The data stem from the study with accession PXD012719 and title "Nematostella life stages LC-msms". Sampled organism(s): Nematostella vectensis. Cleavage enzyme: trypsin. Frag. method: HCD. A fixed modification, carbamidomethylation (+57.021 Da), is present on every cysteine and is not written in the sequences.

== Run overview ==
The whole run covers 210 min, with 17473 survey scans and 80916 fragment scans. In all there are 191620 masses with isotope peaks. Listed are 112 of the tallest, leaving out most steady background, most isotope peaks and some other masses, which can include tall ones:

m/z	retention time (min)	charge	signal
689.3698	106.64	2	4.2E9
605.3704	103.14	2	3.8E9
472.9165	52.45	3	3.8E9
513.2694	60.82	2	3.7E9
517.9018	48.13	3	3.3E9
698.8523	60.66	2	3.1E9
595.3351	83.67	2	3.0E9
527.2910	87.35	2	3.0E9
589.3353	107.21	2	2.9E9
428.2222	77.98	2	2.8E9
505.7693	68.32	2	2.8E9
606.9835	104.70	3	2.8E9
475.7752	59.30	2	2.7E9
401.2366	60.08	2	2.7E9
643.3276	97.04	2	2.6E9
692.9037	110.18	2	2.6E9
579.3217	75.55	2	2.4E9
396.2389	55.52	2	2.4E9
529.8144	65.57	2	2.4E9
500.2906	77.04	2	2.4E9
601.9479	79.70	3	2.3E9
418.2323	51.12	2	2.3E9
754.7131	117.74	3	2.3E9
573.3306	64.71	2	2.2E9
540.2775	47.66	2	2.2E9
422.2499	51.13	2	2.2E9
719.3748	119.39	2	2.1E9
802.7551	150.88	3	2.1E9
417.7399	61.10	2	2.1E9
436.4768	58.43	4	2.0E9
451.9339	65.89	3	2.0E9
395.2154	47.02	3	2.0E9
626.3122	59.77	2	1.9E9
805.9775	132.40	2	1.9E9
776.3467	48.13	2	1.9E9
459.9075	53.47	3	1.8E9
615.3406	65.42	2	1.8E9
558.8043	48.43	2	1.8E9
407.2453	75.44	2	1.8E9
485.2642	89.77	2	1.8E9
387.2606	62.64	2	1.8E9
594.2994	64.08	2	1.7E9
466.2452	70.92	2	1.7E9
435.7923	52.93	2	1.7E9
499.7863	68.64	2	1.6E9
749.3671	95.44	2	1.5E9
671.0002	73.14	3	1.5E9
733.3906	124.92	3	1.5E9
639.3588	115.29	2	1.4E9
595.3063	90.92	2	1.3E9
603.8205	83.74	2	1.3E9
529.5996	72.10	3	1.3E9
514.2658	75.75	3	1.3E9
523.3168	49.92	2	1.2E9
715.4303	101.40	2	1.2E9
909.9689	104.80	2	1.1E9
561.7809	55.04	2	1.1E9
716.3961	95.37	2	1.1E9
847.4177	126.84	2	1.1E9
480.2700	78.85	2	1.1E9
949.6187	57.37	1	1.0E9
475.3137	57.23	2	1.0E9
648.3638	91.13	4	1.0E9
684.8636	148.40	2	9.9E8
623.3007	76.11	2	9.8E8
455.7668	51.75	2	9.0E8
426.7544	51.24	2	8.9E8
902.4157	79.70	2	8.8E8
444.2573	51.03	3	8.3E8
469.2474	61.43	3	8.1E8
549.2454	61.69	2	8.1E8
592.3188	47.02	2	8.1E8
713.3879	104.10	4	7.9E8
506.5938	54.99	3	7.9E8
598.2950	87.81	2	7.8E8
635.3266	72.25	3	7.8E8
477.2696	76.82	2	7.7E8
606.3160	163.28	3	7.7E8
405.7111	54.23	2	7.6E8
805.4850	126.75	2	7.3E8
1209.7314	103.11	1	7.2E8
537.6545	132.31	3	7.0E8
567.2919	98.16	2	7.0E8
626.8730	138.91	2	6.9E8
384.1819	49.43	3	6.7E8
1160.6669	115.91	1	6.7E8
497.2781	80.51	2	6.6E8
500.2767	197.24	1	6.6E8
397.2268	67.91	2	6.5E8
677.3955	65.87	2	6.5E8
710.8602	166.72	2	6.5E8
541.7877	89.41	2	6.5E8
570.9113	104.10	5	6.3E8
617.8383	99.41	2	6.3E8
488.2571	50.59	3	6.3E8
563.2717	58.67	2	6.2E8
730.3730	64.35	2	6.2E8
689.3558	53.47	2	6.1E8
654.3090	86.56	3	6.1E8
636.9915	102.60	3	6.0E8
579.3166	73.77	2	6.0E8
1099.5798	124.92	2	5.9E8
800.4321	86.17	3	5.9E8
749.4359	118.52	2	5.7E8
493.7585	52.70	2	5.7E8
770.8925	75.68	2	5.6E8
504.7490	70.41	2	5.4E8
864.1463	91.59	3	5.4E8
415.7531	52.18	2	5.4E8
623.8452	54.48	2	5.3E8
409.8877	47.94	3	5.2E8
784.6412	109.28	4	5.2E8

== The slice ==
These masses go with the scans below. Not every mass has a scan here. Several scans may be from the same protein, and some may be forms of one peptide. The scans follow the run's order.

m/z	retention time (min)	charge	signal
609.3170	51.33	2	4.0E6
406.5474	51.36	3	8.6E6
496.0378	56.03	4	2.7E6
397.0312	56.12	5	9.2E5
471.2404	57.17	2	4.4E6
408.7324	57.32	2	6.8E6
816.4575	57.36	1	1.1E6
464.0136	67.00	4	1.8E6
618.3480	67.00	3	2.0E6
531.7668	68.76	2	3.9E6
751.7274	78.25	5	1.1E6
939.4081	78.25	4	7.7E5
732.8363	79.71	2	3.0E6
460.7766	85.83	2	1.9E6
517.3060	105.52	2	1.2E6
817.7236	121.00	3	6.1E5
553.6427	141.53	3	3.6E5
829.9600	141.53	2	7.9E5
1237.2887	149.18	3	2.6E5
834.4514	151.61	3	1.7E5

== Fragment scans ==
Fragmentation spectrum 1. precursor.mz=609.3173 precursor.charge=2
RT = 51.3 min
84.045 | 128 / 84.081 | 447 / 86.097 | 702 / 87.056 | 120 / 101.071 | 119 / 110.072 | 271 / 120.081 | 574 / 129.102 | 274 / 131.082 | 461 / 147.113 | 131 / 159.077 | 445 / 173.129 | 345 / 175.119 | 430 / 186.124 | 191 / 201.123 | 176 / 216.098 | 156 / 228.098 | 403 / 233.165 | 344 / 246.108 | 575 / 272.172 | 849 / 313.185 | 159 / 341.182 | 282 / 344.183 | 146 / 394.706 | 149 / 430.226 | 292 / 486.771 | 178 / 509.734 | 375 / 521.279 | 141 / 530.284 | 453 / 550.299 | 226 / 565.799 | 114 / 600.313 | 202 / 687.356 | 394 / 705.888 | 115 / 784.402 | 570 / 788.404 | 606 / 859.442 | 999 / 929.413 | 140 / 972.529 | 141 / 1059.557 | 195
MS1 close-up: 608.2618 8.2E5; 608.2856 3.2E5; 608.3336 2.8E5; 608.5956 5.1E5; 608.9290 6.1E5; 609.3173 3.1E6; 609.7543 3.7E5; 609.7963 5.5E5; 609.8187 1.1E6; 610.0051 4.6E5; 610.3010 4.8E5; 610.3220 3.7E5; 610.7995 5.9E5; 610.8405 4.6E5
Peaks accounted for: y(1) (175.119) | y(4) (550.299) | y(5) (687.356) | y(5)²⁺ (344.183) | y(6) (788.404) | y(6)²⁺ (394.706) | y(7) (859.442) | y(8) (972.529) | y(8)²⁺ (486.771) | y(9) (1059.557) | y(9)²⁺ (530.284) | y(10)²⁺ (565.799) | b(2) (159.077) | b(3) (246.108) | b(5) (430.226) | y(9)-H2O²⁺ (521.279) | b(3)-H2O (228.098) | b(4)-H2O (341.182) | a(2) (131.082) | parent-H2O²⁺ (600.313) | int SI-CO (173.129) | int SI (201.123) | immonium E-H2O (84.045) | immonium L/I (86.097) | immonium H (110.072) | immonium F (120.081)
Candidate peptides: {"SASIATHEFVR": 0.99}
Source protein: Choline/carnitine acyltransferase domain-containing protein (NEMVEDRAFT_v1g95805, A7RW65)

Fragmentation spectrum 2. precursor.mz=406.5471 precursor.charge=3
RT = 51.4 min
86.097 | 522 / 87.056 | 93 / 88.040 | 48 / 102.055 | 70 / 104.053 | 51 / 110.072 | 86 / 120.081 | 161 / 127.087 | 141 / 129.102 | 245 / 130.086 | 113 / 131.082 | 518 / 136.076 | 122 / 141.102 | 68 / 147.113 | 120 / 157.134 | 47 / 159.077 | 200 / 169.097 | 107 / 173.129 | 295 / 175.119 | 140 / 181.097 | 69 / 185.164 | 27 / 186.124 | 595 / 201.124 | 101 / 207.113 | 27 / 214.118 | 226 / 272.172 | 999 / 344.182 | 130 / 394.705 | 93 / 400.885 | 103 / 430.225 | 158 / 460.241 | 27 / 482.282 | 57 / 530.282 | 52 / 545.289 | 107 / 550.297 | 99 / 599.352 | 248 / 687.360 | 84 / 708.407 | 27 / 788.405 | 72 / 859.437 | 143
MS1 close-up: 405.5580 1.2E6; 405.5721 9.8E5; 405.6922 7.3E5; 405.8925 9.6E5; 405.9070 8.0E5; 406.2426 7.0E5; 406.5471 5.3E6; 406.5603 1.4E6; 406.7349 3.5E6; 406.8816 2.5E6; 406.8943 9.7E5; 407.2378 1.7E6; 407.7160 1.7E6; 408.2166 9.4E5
Same neutral mass as scan 1, in a different charge state and at about the same time. The peaks in common include that scan's y(1), y(4), y(5), y(5)²⁺, y(6), y(6)²⁺, y(7) and y(9)²⁺.
Peaks accounted for: y(1) (175.119) | y(4) (550.297) | y(5) (687.360) | y(5)²⁺ (344.182) | y(6) (788.405) | y(6)²⁺ (394.705) | y(7) (859.437) | y(9)²⁺ (530.282) | b(2) (159.077) | b(5) (430.225) | a(2) (131.082) | immonium L/I (86.097) | immonium E (102.055) | immonium H (110.072) | immonium F (120.081)
Candidate peptides: {"SASIATHEFVR": 0.99}
Source protein: Choline/carnitine acyltransferase domain-containing protein (NEMVEDRAFT_v1g95805, A7RW65)

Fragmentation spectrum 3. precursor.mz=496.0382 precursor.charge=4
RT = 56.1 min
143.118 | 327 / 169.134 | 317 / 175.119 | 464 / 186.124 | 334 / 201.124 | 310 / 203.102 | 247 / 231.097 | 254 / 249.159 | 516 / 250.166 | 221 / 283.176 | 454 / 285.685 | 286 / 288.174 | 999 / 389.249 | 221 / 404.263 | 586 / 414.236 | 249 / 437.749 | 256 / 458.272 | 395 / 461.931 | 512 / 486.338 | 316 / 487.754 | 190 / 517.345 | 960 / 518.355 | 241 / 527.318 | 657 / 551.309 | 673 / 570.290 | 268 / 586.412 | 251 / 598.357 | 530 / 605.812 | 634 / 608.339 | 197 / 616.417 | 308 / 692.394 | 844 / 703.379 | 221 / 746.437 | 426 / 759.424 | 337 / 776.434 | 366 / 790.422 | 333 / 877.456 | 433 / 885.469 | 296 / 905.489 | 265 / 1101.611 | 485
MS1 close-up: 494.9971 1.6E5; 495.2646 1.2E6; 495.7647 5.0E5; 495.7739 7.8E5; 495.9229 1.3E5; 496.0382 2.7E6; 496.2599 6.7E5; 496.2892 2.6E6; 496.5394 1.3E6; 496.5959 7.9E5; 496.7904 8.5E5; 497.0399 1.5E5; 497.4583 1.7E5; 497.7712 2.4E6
Peaks accounted for: y(3) (404.263) | y(4) (517.345) | y(5) (616.417) | y(7) (905.489) | y(9) (1101.611) | y(9)²⁺ (551.309) | y(12)²⁺ (692.394) | y(12)³⁺ (461.931) | b(4) (414.236) | b(5) (527.318) | b(6) (598.357) | y(6)-NH3 (759.424) | a(2) (143.118) | int GK (186.124) | int PGK (283.176) | int PGKPVE (608.339)
Candidate peptides: {"GLKDIAPGKPVECVITRK": 0.99}
Source protein: aconitate hydratase (NEMVEDRAFT_v1g179073, A7RKR4)

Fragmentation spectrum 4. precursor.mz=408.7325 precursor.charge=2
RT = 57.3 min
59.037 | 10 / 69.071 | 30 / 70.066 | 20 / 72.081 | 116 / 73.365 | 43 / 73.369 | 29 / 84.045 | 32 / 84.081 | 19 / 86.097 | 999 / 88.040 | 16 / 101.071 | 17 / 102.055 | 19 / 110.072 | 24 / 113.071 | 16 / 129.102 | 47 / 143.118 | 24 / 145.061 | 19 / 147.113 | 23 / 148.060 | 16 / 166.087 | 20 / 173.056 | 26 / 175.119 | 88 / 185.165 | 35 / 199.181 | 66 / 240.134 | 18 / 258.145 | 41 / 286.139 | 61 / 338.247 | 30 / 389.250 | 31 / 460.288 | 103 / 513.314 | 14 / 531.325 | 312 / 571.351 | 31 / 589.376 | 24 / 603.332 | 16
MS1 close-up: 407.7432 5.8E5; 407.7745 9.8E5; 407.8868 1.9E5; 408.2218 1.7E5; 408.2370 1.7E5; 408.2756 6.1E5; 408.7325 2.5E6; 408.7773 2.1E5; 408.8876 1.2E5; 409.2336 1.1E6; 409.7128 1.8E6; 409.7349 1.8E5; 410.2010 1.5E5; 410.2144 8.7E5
Peaks accounted for: y(1) (175.119) | y(3) (389.250) | y(4) (460.288) | y(5) (531.325) | b(2) (173.056) | b(3) (286.139) | y(5)-H2O (513.314) | a(1) (88.040) | a(2) (145.061) | a(3) (258.145) | immonium L/I (86.097)
Candidate peptides: {"DGIAATLR": 0.98}
Source protein: aconitate hydratase (NEMVEDRAFT_v1g179073, A7RKR4)

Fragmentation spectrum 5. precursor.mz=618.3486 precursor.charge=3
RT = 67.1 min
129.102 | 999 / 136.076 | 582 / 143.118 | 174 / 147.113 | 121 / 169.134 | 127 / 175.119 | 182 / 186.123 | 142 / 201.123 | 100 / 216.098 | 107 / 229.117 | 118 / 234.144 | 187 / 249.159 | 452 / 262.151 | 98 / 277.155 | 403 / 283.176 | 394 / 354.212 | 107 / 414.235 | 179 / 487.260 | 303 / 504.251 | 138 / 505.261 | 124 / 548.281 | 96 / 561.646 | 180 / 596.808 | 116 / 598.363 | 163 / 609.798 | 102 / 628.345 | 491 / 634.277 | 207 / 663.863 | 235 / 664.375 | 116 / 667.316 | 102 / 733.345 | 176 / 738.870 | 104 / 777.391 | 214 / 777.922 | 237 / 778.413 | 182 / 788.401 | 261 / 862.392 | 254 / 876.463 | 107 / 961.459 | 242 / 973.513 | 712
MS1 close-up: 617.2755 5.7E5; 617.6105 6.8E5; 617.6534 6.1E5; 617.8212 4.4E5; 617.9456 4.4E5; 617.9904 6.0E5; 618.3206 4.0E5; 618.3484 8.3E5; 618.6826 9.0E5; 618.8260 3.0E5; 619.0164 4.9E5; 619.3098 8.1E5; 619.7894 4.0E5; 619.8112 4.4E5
Against scan 3, this peptide measures about 128.10 Da lighter. The peaks in common include that scan's b(4) and b(6). Moved by the same mass, divided by the ion's charge: that scan's y(7) to 777.391 (y(6) here), y(9) to 973.513 (y(8) here), y(9)²⁺ to 487.260 (y(8)²⁺ here), y(12)²⁺ to 628.345 (y(11)²⁺ here).
Peaks accounted for: y(1) (175.119) | y(6) (777.391) | y(7) (876.463) | y(8) (973.513) | y(8)²⁺ (487.260) | y(11)²⁺ (628.345) | y(12)²⁺ (663.863) | y(14)²⁺ (777.922) | y(15)³⁺ (561.646) | b(4) (414.235) | b(6) (598.363) | y(3)-H2O²⁺ (186.123) | a(2) (143.118) | int PGK (283.176) | int APGK (354.212)
Candidate peptides: {"GLKDIAPGKPVECVITR": 0.99}
Source protein: aconitate hydratase (NEMVEDRAFT_v1g179073, A7RKR4)

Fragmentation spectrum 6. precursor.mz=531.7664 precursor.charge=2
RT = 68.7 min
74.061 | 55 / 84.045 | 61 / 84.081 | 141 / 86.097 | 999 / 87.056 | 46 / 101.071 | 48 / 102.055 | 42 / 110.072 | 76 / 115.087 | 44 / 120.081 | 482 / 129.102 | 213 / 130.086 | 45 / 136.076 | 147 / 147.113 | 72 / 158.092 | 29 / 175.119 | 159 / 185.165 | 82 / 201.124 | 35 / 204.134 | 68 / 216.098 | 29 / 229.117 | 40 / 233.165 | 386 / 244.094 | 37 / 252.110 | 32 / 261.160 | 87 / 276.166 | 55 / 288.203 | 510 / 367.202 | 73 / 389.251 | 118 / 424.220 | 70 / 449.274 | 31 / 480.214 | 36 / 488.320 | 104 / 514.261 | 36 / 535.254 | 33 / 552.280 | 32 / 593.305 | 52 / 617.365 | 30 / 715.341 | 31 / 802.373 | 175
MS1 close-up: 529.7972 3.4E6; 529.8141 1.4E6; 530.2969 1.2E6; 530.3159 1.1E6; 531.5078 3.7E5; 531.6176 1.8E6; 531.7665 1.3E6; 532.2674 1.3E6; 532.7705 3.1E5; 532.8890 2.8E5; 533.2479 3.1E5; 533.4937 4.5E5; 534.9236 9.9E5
Peaks accounted for: y(1) (147.113) | y(2) (204.134) | y(3) (367.202) | y(4) (424.220) | y(5) (552.280) | y(6) (715.341) | y(7) (802.373) | b(2) (261.160) | y(1)-H2O (129.102) | y(1)-NH3 (130.086) | y(5)-NH3 (535.254) | a(2) (233.165) | immonium Q-NH3 (84.045) | immonium K-NH3 (84.081) | immonium L/I (86.097) | immonium Q (101.071) | immonium F (120.081) | immonium Y (136.076)
Candidate peptides: {"LFSYQGYGK": 0.99}
Source protein: Choline/carnitine acyltransferase domain-containing protein (NEMVEDRAFT_v1g95805, A7RW65)

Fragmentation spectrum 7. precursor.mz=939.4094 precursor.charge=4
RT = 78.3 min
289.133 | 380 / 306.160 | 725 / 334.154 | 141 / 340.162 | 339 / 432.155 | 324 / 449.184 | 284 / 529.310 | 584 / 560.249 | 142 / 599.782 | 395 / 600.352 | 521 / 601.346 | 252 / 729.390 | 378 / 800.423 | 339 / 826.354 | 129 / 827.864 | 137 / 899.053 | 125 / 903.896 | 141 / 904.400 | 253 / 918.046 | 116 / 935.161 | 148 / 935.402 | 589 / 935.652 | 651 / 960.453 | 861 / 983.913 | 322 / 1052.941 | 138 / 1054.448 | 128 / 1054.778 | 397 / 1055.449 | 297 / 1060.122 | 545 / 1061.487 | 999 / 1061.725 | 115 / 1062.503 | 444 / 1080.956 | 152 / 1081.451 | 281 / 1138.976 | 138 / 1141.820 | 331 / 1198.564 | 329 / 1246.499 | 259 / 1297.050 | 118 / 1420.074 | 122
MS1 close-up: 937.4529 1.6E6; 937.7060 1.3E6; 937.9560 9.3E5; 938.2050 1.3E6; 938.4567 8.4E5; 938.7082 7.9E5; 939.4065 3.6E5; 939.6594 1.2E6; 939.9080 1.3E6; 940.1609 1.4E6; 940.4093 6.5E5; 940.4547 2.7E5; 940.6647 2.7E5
Peaks accounted for: y(5) (529.310) | y(6) (600.352) | y(7) (729.390) | y(8) (800.423) | y(9) (960.453) | y(10) (1061.487) | y(11) (1198.564) | y(11)²⁺ (599.782) | y(16)²⁺ (903.896) | y(17)²⁺ (983.913) | y(19)²⁺ (1080.956) | y(22)²⁺ (1246.499) | y(25)²⁺ (1420.074) | y(28)³⁺ (1060.122) | b(2) (334.154) | b(3) (449.184) | b(4)-NH3 (560.249) | a(2) (306.160) | parent-NH3⁴⁺ (935.161) | int PNQ (340.162) | int CAEA (432.155) | y(16)²⁺+i (904.400) | y(19)²⁺+i (1081.451)
Candidate peptides: {"WFDKPNQFTVSEDGHCGVCYEHTCAEAPTVGR": 0.90}
Source protein: Choline/carnitine acyltransferase domain-containing protein (NEMVEDRAFT_v1g95805, A7RW65)

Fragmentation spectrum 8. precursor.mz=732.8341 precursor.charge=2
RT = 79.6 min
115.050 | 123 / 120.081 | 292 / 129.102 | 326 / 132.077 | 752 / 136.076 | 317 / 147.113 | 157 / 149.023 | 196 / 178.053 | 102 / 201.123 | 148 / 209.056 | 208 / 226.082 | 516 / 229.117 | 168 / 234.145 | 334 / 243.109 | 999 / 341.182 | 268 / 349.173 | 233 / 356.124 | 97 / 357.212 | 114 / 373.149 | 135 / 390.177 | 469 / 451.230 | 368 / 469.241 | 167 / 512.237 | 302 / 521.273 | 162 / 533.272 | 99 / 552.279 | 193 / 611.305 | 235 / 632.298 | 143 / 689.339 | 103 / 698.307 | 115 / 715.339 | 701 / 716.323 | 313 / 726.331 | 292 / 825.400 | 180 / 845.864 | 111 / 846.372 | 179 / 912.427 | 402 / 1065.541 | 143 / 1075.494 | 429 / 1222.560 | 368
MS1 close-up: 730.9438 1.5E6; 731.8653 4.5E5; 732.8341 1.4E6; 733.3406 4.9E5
Peaks accounted for: y(1) (147.113) | y(2) (234.145) | y(3) (349.173) | y(4) (512.237) | y(5) (611.305) | y(6) (726.331) | y(7) (825.400) | y(8) (912.427) | y(9) (1075.494) | y(10) (1222.560) | b(2) (243.109) | b(3) (390.177) | y(1)-H2O (129.102) | b(2)-NH3 (226.082) | b(3)-NH3 (373.149) | immonium F (120.081) | immonium Y (136.076)
Candidate peptides: {"NQFYSVDVYDSK": 0.99}
Source protein: Choline/carnitine acyltransferase domain-containing protein (NEMVEDRAFT_v1g95805, A7RW65)

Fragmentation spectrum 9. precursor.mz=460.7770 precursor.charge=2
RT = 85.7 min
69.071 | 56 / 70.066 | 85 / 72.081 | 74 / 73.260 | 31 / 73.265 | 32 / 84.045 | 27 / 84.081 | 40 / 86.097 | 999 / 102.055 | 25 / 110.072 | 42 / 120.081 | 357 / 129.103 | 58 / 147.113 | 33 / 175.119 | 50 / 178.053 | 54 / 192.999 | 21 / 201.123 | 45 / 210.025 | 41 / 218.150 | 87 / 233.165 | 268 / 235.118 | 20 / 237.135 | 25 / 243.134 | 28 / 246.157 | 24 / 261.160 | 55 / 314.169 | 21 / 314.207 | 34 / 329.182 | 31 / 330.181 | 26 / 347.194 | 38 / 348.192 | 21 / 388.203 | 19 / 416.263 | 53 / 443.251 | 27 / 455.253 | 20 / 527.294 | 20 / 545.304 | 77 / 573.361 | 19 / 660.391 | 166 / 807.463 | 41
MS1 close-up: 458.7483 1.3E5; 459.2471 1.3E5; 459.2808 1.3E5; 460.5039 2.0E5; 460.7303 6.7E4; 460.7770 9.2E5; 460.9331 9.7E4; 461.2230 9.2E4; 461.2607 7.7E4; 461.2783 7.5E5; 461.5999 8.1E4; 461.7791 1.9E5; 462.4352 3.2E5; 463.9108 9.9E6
Peaks accounted for: y(1) (147.113) | y(2) (218.150) | y(3) (347.194) | y(5) (573.361) | y(6) (660.391) | y(7) (807.463) | b(2) (261.160) | b(3) (348.192) | y(1)-H2O (129.103) | y(2)-NH3 (201.123) | y(3)-H2O (329.182) | y(4)-NH3 (443.251) | b(3)-H2O (330.181) | a(2) (233.165) | int LE (243.134) | int LEA (314.169) | int SIL (314.207) | immonium E-H2O (84.045) | immonium K-NH3 (84.081) | immonium L/I (86.097) | immonium E (102.055) | immonium F (120.081)
Candidate peptides: {"IFSILEAK": 0.99}
Source protein: histidine--tRNA ligase (NEMVEDRAFT_v1g185216, A7S3F9)

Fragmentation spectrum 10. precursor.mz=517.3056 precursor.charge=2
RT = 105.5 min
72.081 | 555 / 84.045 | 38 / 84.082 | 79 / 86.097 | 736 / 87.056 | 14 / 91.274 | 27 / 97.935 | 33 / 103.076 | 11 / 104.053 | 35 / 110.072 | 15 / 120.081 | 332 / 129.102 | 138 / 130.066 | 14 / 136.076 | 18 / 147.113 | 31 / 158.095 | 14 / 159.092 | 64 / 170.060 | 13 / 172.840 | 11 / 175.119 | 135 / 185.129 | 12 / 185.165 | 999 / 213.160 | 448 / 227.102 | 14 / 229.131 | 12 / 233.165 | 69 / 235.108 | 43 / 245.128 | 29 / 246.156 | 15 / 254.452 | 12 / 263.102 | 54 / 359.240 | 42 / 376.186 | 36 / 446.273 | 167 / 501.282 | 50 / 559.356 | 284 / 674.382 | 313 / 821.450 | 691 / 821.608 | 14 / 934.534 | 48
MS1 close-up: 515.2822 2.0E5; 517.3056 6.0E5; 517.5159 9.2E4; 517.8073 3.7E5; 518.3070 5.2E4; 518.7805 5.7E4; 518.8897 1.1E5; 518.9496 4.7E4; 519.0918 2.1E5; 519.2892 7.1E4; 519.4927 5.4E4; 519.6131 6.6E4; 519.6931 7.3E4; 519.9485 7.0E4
Peaks accounted for: y(1) (175.119) | y(2) (246.156) | y(3) (359.240) | y(4) (446.273) | y(5) (559.356) | y(6) (674.382) | y(7) (821.450) | y(8) (934.534) | b(2) (213.160) | y(1)-NH3 (158.095) | y(2)-NH3 (229.131) | a(2) (185.165) | int LA (185.129) | int FD-CO (235.108) | int FD (263.102) | int LFD (376.186) | immonium V (72.081) | immonium L/I (86.097) | immonium F (120.081)
Candidate peptides: {"VLFDLSLAR": 0.99}
Source protein: histidine--tRNA ligase (NEMVEDRAFT_v1g185216, A7S3F9)

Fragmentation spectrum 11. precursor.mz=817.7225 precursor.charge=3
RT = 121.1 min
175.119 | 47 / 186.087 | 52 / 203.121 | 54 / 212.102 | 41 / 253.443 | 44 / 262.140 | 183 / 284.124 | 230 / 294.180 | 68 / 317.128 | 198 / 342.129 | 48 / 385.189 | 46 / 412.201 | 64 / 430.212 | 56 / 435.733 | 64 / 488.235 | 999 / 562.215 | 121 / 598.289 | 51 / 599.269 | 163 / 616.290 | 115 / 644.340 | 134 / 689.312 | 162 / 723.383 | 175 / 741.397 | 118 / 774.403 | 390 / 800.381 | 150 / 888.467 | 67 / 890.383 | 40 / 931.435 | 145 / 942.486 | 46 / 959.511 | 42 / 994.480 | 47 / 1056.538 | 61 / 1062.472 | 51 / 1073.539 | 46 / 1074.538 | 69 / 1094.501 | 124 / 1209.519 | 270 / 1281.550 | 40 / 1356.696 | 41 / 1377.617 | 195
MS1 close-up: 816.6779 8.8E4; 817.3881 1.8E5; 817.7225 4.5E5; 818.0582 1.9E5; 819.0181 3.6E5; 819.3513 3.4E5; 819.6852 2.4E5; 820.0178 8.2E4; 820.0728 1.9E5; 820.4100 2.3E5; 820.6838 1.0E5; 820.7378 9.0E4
Peaks accounted for: y(2) (262.140) | y(4) (488.235) | y(5) (616.290) | y(8) (931.435) | y(9) (1094.501) | y(10) (1209.519) | y(12) (1377.617) | y(12)²⁺ (689.312) | b(2) (186.087) | b(3) (317.128) | b(4) (430.212) | b(7) (741.397) | b(8) (888.467) | b(10) (1073.539) | y(5)-H2O (598.289) | y(5)-NH3 (599.269) | b(4)-H2O (412.201) | b(7)-H2O (723.383) | int NP (212.102) | int PAD (284.124) | int PED (342.129) | int PADYD (562.215) | int PLTFAN (644.340) | b(10)+i (1074.538)
Candidate peptides: {"QGMLPLTFANPADYDSIQPEDK as its M+1 isotope": 0.95}
Source protein: aconitate hydratase (NEMVEDRAFT_v1g179073, A7RKR4)

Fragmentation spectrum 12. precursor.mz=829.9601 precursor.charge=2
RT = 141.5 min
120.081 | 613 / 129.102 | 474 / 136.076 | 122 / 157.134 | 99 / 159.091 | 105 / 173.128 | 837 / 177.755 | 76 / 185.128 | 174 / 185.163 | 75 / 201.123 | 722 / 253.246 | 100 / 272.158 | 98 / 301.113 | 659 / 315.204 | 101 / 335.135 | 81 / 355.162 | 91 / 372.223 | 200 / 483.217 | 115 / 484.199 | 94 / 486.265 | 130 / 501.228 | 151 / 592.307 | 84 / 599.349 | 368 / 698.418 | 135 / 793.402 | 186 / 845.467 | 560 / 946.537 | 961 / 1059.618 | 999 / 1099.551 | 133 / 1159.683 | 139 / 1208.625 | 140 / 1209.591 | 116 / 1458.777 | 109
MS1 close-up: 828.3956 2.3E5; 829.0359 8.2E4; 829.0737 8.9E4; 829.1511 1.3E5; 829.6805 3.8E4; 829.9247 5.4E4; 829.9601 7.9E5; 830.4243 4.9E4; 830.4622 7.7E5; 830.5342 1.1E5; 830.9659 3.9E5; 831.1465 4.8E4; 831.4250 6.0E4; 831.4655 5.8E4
Peaks accounted for: y(3) (315.204) | y(4) (372.223) | y(5) (486.265) | y(6) (599.349) | y(7) (698.418) | y(9) (946.537) | y(10) (1059.618) | y(14) (1458.777) | b(2) (201.123) | b(3) (272.158) | b(5) (501.228) | y(1)-H2O (129.102) | b(5)-H2O (483.217) | b(5)-NH3 (484.199) | a(2) (173.128) | int IA-CO (157.134) | int IA (185.128) | int AND (301.113) | immonium F (120.081)
Candidate peptides: {"SIANDVITFVLNGPAK": 0.99}
Source protein: Carboxypeptidase Q (NEMVEDRAFT_v1g186283, A7S6G6)

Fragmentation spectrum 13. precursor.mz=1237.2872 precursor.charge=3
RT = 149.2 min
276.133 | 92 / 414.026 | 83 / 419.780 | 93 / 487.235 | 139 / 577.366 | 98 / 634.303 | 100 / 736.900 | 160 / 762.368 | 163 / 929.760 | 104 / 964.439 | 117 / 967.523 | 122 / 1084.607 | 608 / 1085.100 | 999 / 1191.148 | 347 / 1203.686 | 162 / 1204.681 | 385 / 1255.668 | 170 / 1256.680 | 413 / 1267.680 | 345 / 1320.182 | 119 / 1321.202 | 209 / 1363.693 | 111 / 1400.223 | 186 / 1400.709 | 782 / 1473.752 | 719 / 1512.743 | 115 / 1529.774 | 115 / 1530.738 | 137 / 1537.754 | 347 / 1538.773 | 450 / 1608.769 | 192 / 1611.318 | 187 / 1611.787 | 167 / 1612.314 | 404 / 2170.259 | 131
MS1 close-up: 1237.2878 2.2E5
Peaks accounted for: y(13)²⁺ (736.900) | y(19)²⁺ (1084.607) | y(22)²⁺ (1191.148) | y(23)²⁺ (1255.668) | y(24)²⁺ (1320.182) | y(25)²⁺ (1400.223) | y(26)²⁺ (1473.752) | y(27)²⁺ (1537.754) | y(28)²⁺ (1611.318) | b(4) (487.235) | b(5) (634.303) | b(6) (762.368) | y(19)²⁺+i (1085.100)
Candidate peptides: {"MLNQFQFCEEGGVPLCLVIGEKELEEGIVTLR as its M+2 isotope": 0.90}
Source protein: histidine--tRNA ligase (NEMVEDRAFT_v1g185216, A7S3F9)

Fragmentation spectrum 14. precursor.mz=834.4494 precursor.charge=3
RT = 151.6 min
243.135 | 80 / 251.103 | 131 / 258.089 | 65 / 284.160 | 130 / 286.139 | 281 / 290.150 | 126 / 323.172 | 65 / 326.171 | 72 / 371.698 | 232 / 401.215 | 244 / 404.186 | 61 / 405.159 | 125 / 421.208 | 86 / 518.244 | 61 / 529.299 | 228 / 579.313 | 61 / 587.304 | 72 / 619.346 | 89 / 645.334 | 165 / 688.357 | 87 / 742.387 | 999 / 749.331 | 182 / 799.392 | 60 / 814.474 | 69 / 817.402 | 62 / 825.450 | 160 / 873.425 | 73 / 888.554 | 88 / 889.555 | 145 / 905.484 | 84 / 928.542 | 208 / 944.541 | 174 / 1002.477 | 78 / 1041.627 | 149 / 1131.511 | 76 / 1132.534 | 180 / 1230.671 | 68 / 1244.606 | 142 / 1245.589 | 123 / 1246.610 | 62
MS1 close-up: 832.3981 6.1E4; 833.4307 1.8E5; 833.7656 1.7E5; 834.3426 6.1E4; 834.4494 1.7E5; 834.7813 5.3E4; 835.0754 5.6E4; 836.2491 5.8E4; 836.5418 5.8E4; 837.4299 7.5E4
Peaks accounted for: y(5) (529.299) | y(9) (928.542) | y(10) (1041.627) | y(18)²⁺ (944.541) | b(3) (286.139)
Candidate peptides: {"GLDYYTGVIYEAILTGKLPDLGK as its M+2 isotope": 0.60, "something unlisted": 0.40}
Source protein: histidine--tRNA ligase (NEMVEDRAFT_v1g185216, A7S3F9), if the peptide is right

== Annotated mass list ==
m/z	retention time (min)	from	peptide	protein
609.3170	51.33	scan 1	SASIATHEFVR	Choline/carnitine acyltransferase domain-containing protein (A7RW65)
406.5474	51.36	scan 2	SASIATHEFVR	Choline/carnitine acyltransferase domain-containing protein (A7RW65)
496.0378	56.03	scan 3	GLKDIAPGKPVECVITRK	aconitate hydratase (A7RKR4)
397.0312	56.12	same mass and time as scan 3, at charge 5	GLKDIAPGKPVECVITRK	aconitate hydratase (A7RKR4)
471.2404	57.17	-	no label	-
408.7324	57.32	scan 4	DGIAATLR	aconitate hydratase (A7RKR4)
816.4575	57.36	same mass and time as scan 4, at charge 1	DGIAATLR	aconitate hydratase (A7RKR4)
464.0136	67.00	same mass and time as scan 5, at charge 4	GLKDIAPGKPVECVITR	aconitate hydratase (A7RKR4)
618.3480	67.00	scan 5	GLKDIAPGKPVECVITR	aconitate hydratase (A7RKR4)
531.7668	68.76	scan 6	LFSYQGYGK	Choline/carnitine acyltransferase domain-containing protein (A7RW65)
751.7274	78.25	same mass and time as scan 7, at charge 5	WFDKPNQFTVSEDGHCGVCYEHTCAEAPTVGR	Choline/carnitine acyltransferase domain-containing protein (A7RW65)
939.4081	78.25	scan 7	WFDKPNQFTVSEDGHCGVCYEHTCAEAPTVGR	Choline/carnitine acyltransferase domain-containing protein (A7RW65)
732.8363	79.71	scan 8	NQFYSVDVYDSK	Choline/carnitine acyltransferase domain-containing protein (A7RW65)
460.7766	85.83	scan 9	IFSILEAK	histidine--tRNA ligase (A7S3F9)
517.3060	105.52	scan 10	VLFDLSLAR	histidine--tRNA ligase (A7S3F9)
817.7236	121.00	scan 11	QGMLPLTFANPADYDSIQPEDK as its M+1 isotope	aconitate hydratase (A7RKR4)
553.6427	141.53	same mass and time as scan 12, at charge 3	SIANDVITFVLNGPAK	Carboxypeptidase Q (A7S6G6)
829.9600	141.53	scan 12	SIANDVITFVLNGPAK	Carboxypeptidase Q (A7S6G6)
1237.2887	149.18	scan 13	MLNQFQFCEEGGVPLCLVIGEKELEEGIVTLR as its M+2 isotope	histidine--tRNA ligase (A7S3F9)
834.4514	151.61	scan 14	GLDYYTGVIYEAILTGKLPDLGK as its M+2 isotope (uncertain)	histidine--tRNA ligase (A7S3F9), if the peptide is right

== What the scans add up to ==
- Scans 1, 2, 6, 7 and 8: 4 peptides of Choline/carnitine acyltransferase domain-containing protein (NEMVEDRAFT_v1g95805, A7RW65). These scans cover residues 179-190, 297-328, 387-395 and 445-455 of its 605 residues.
- Scans 3, 4, 5 and 11: 4 peptides of aconitate hydratase (NEMVEDRAFT_v1g179073, A7RKR4). These scans cover residues 333-340, 605-626 and 631-648 of its 681 residues.
- Scans 9, 10 and 13: 3 peptides of histidine--tRNA ligase (NEMVEDRAFT_v1g185216, A7S3F9). These scans cover residues 328-336, 403-410 and 462-493 of its 519 residues. Scan 14 may belong here too.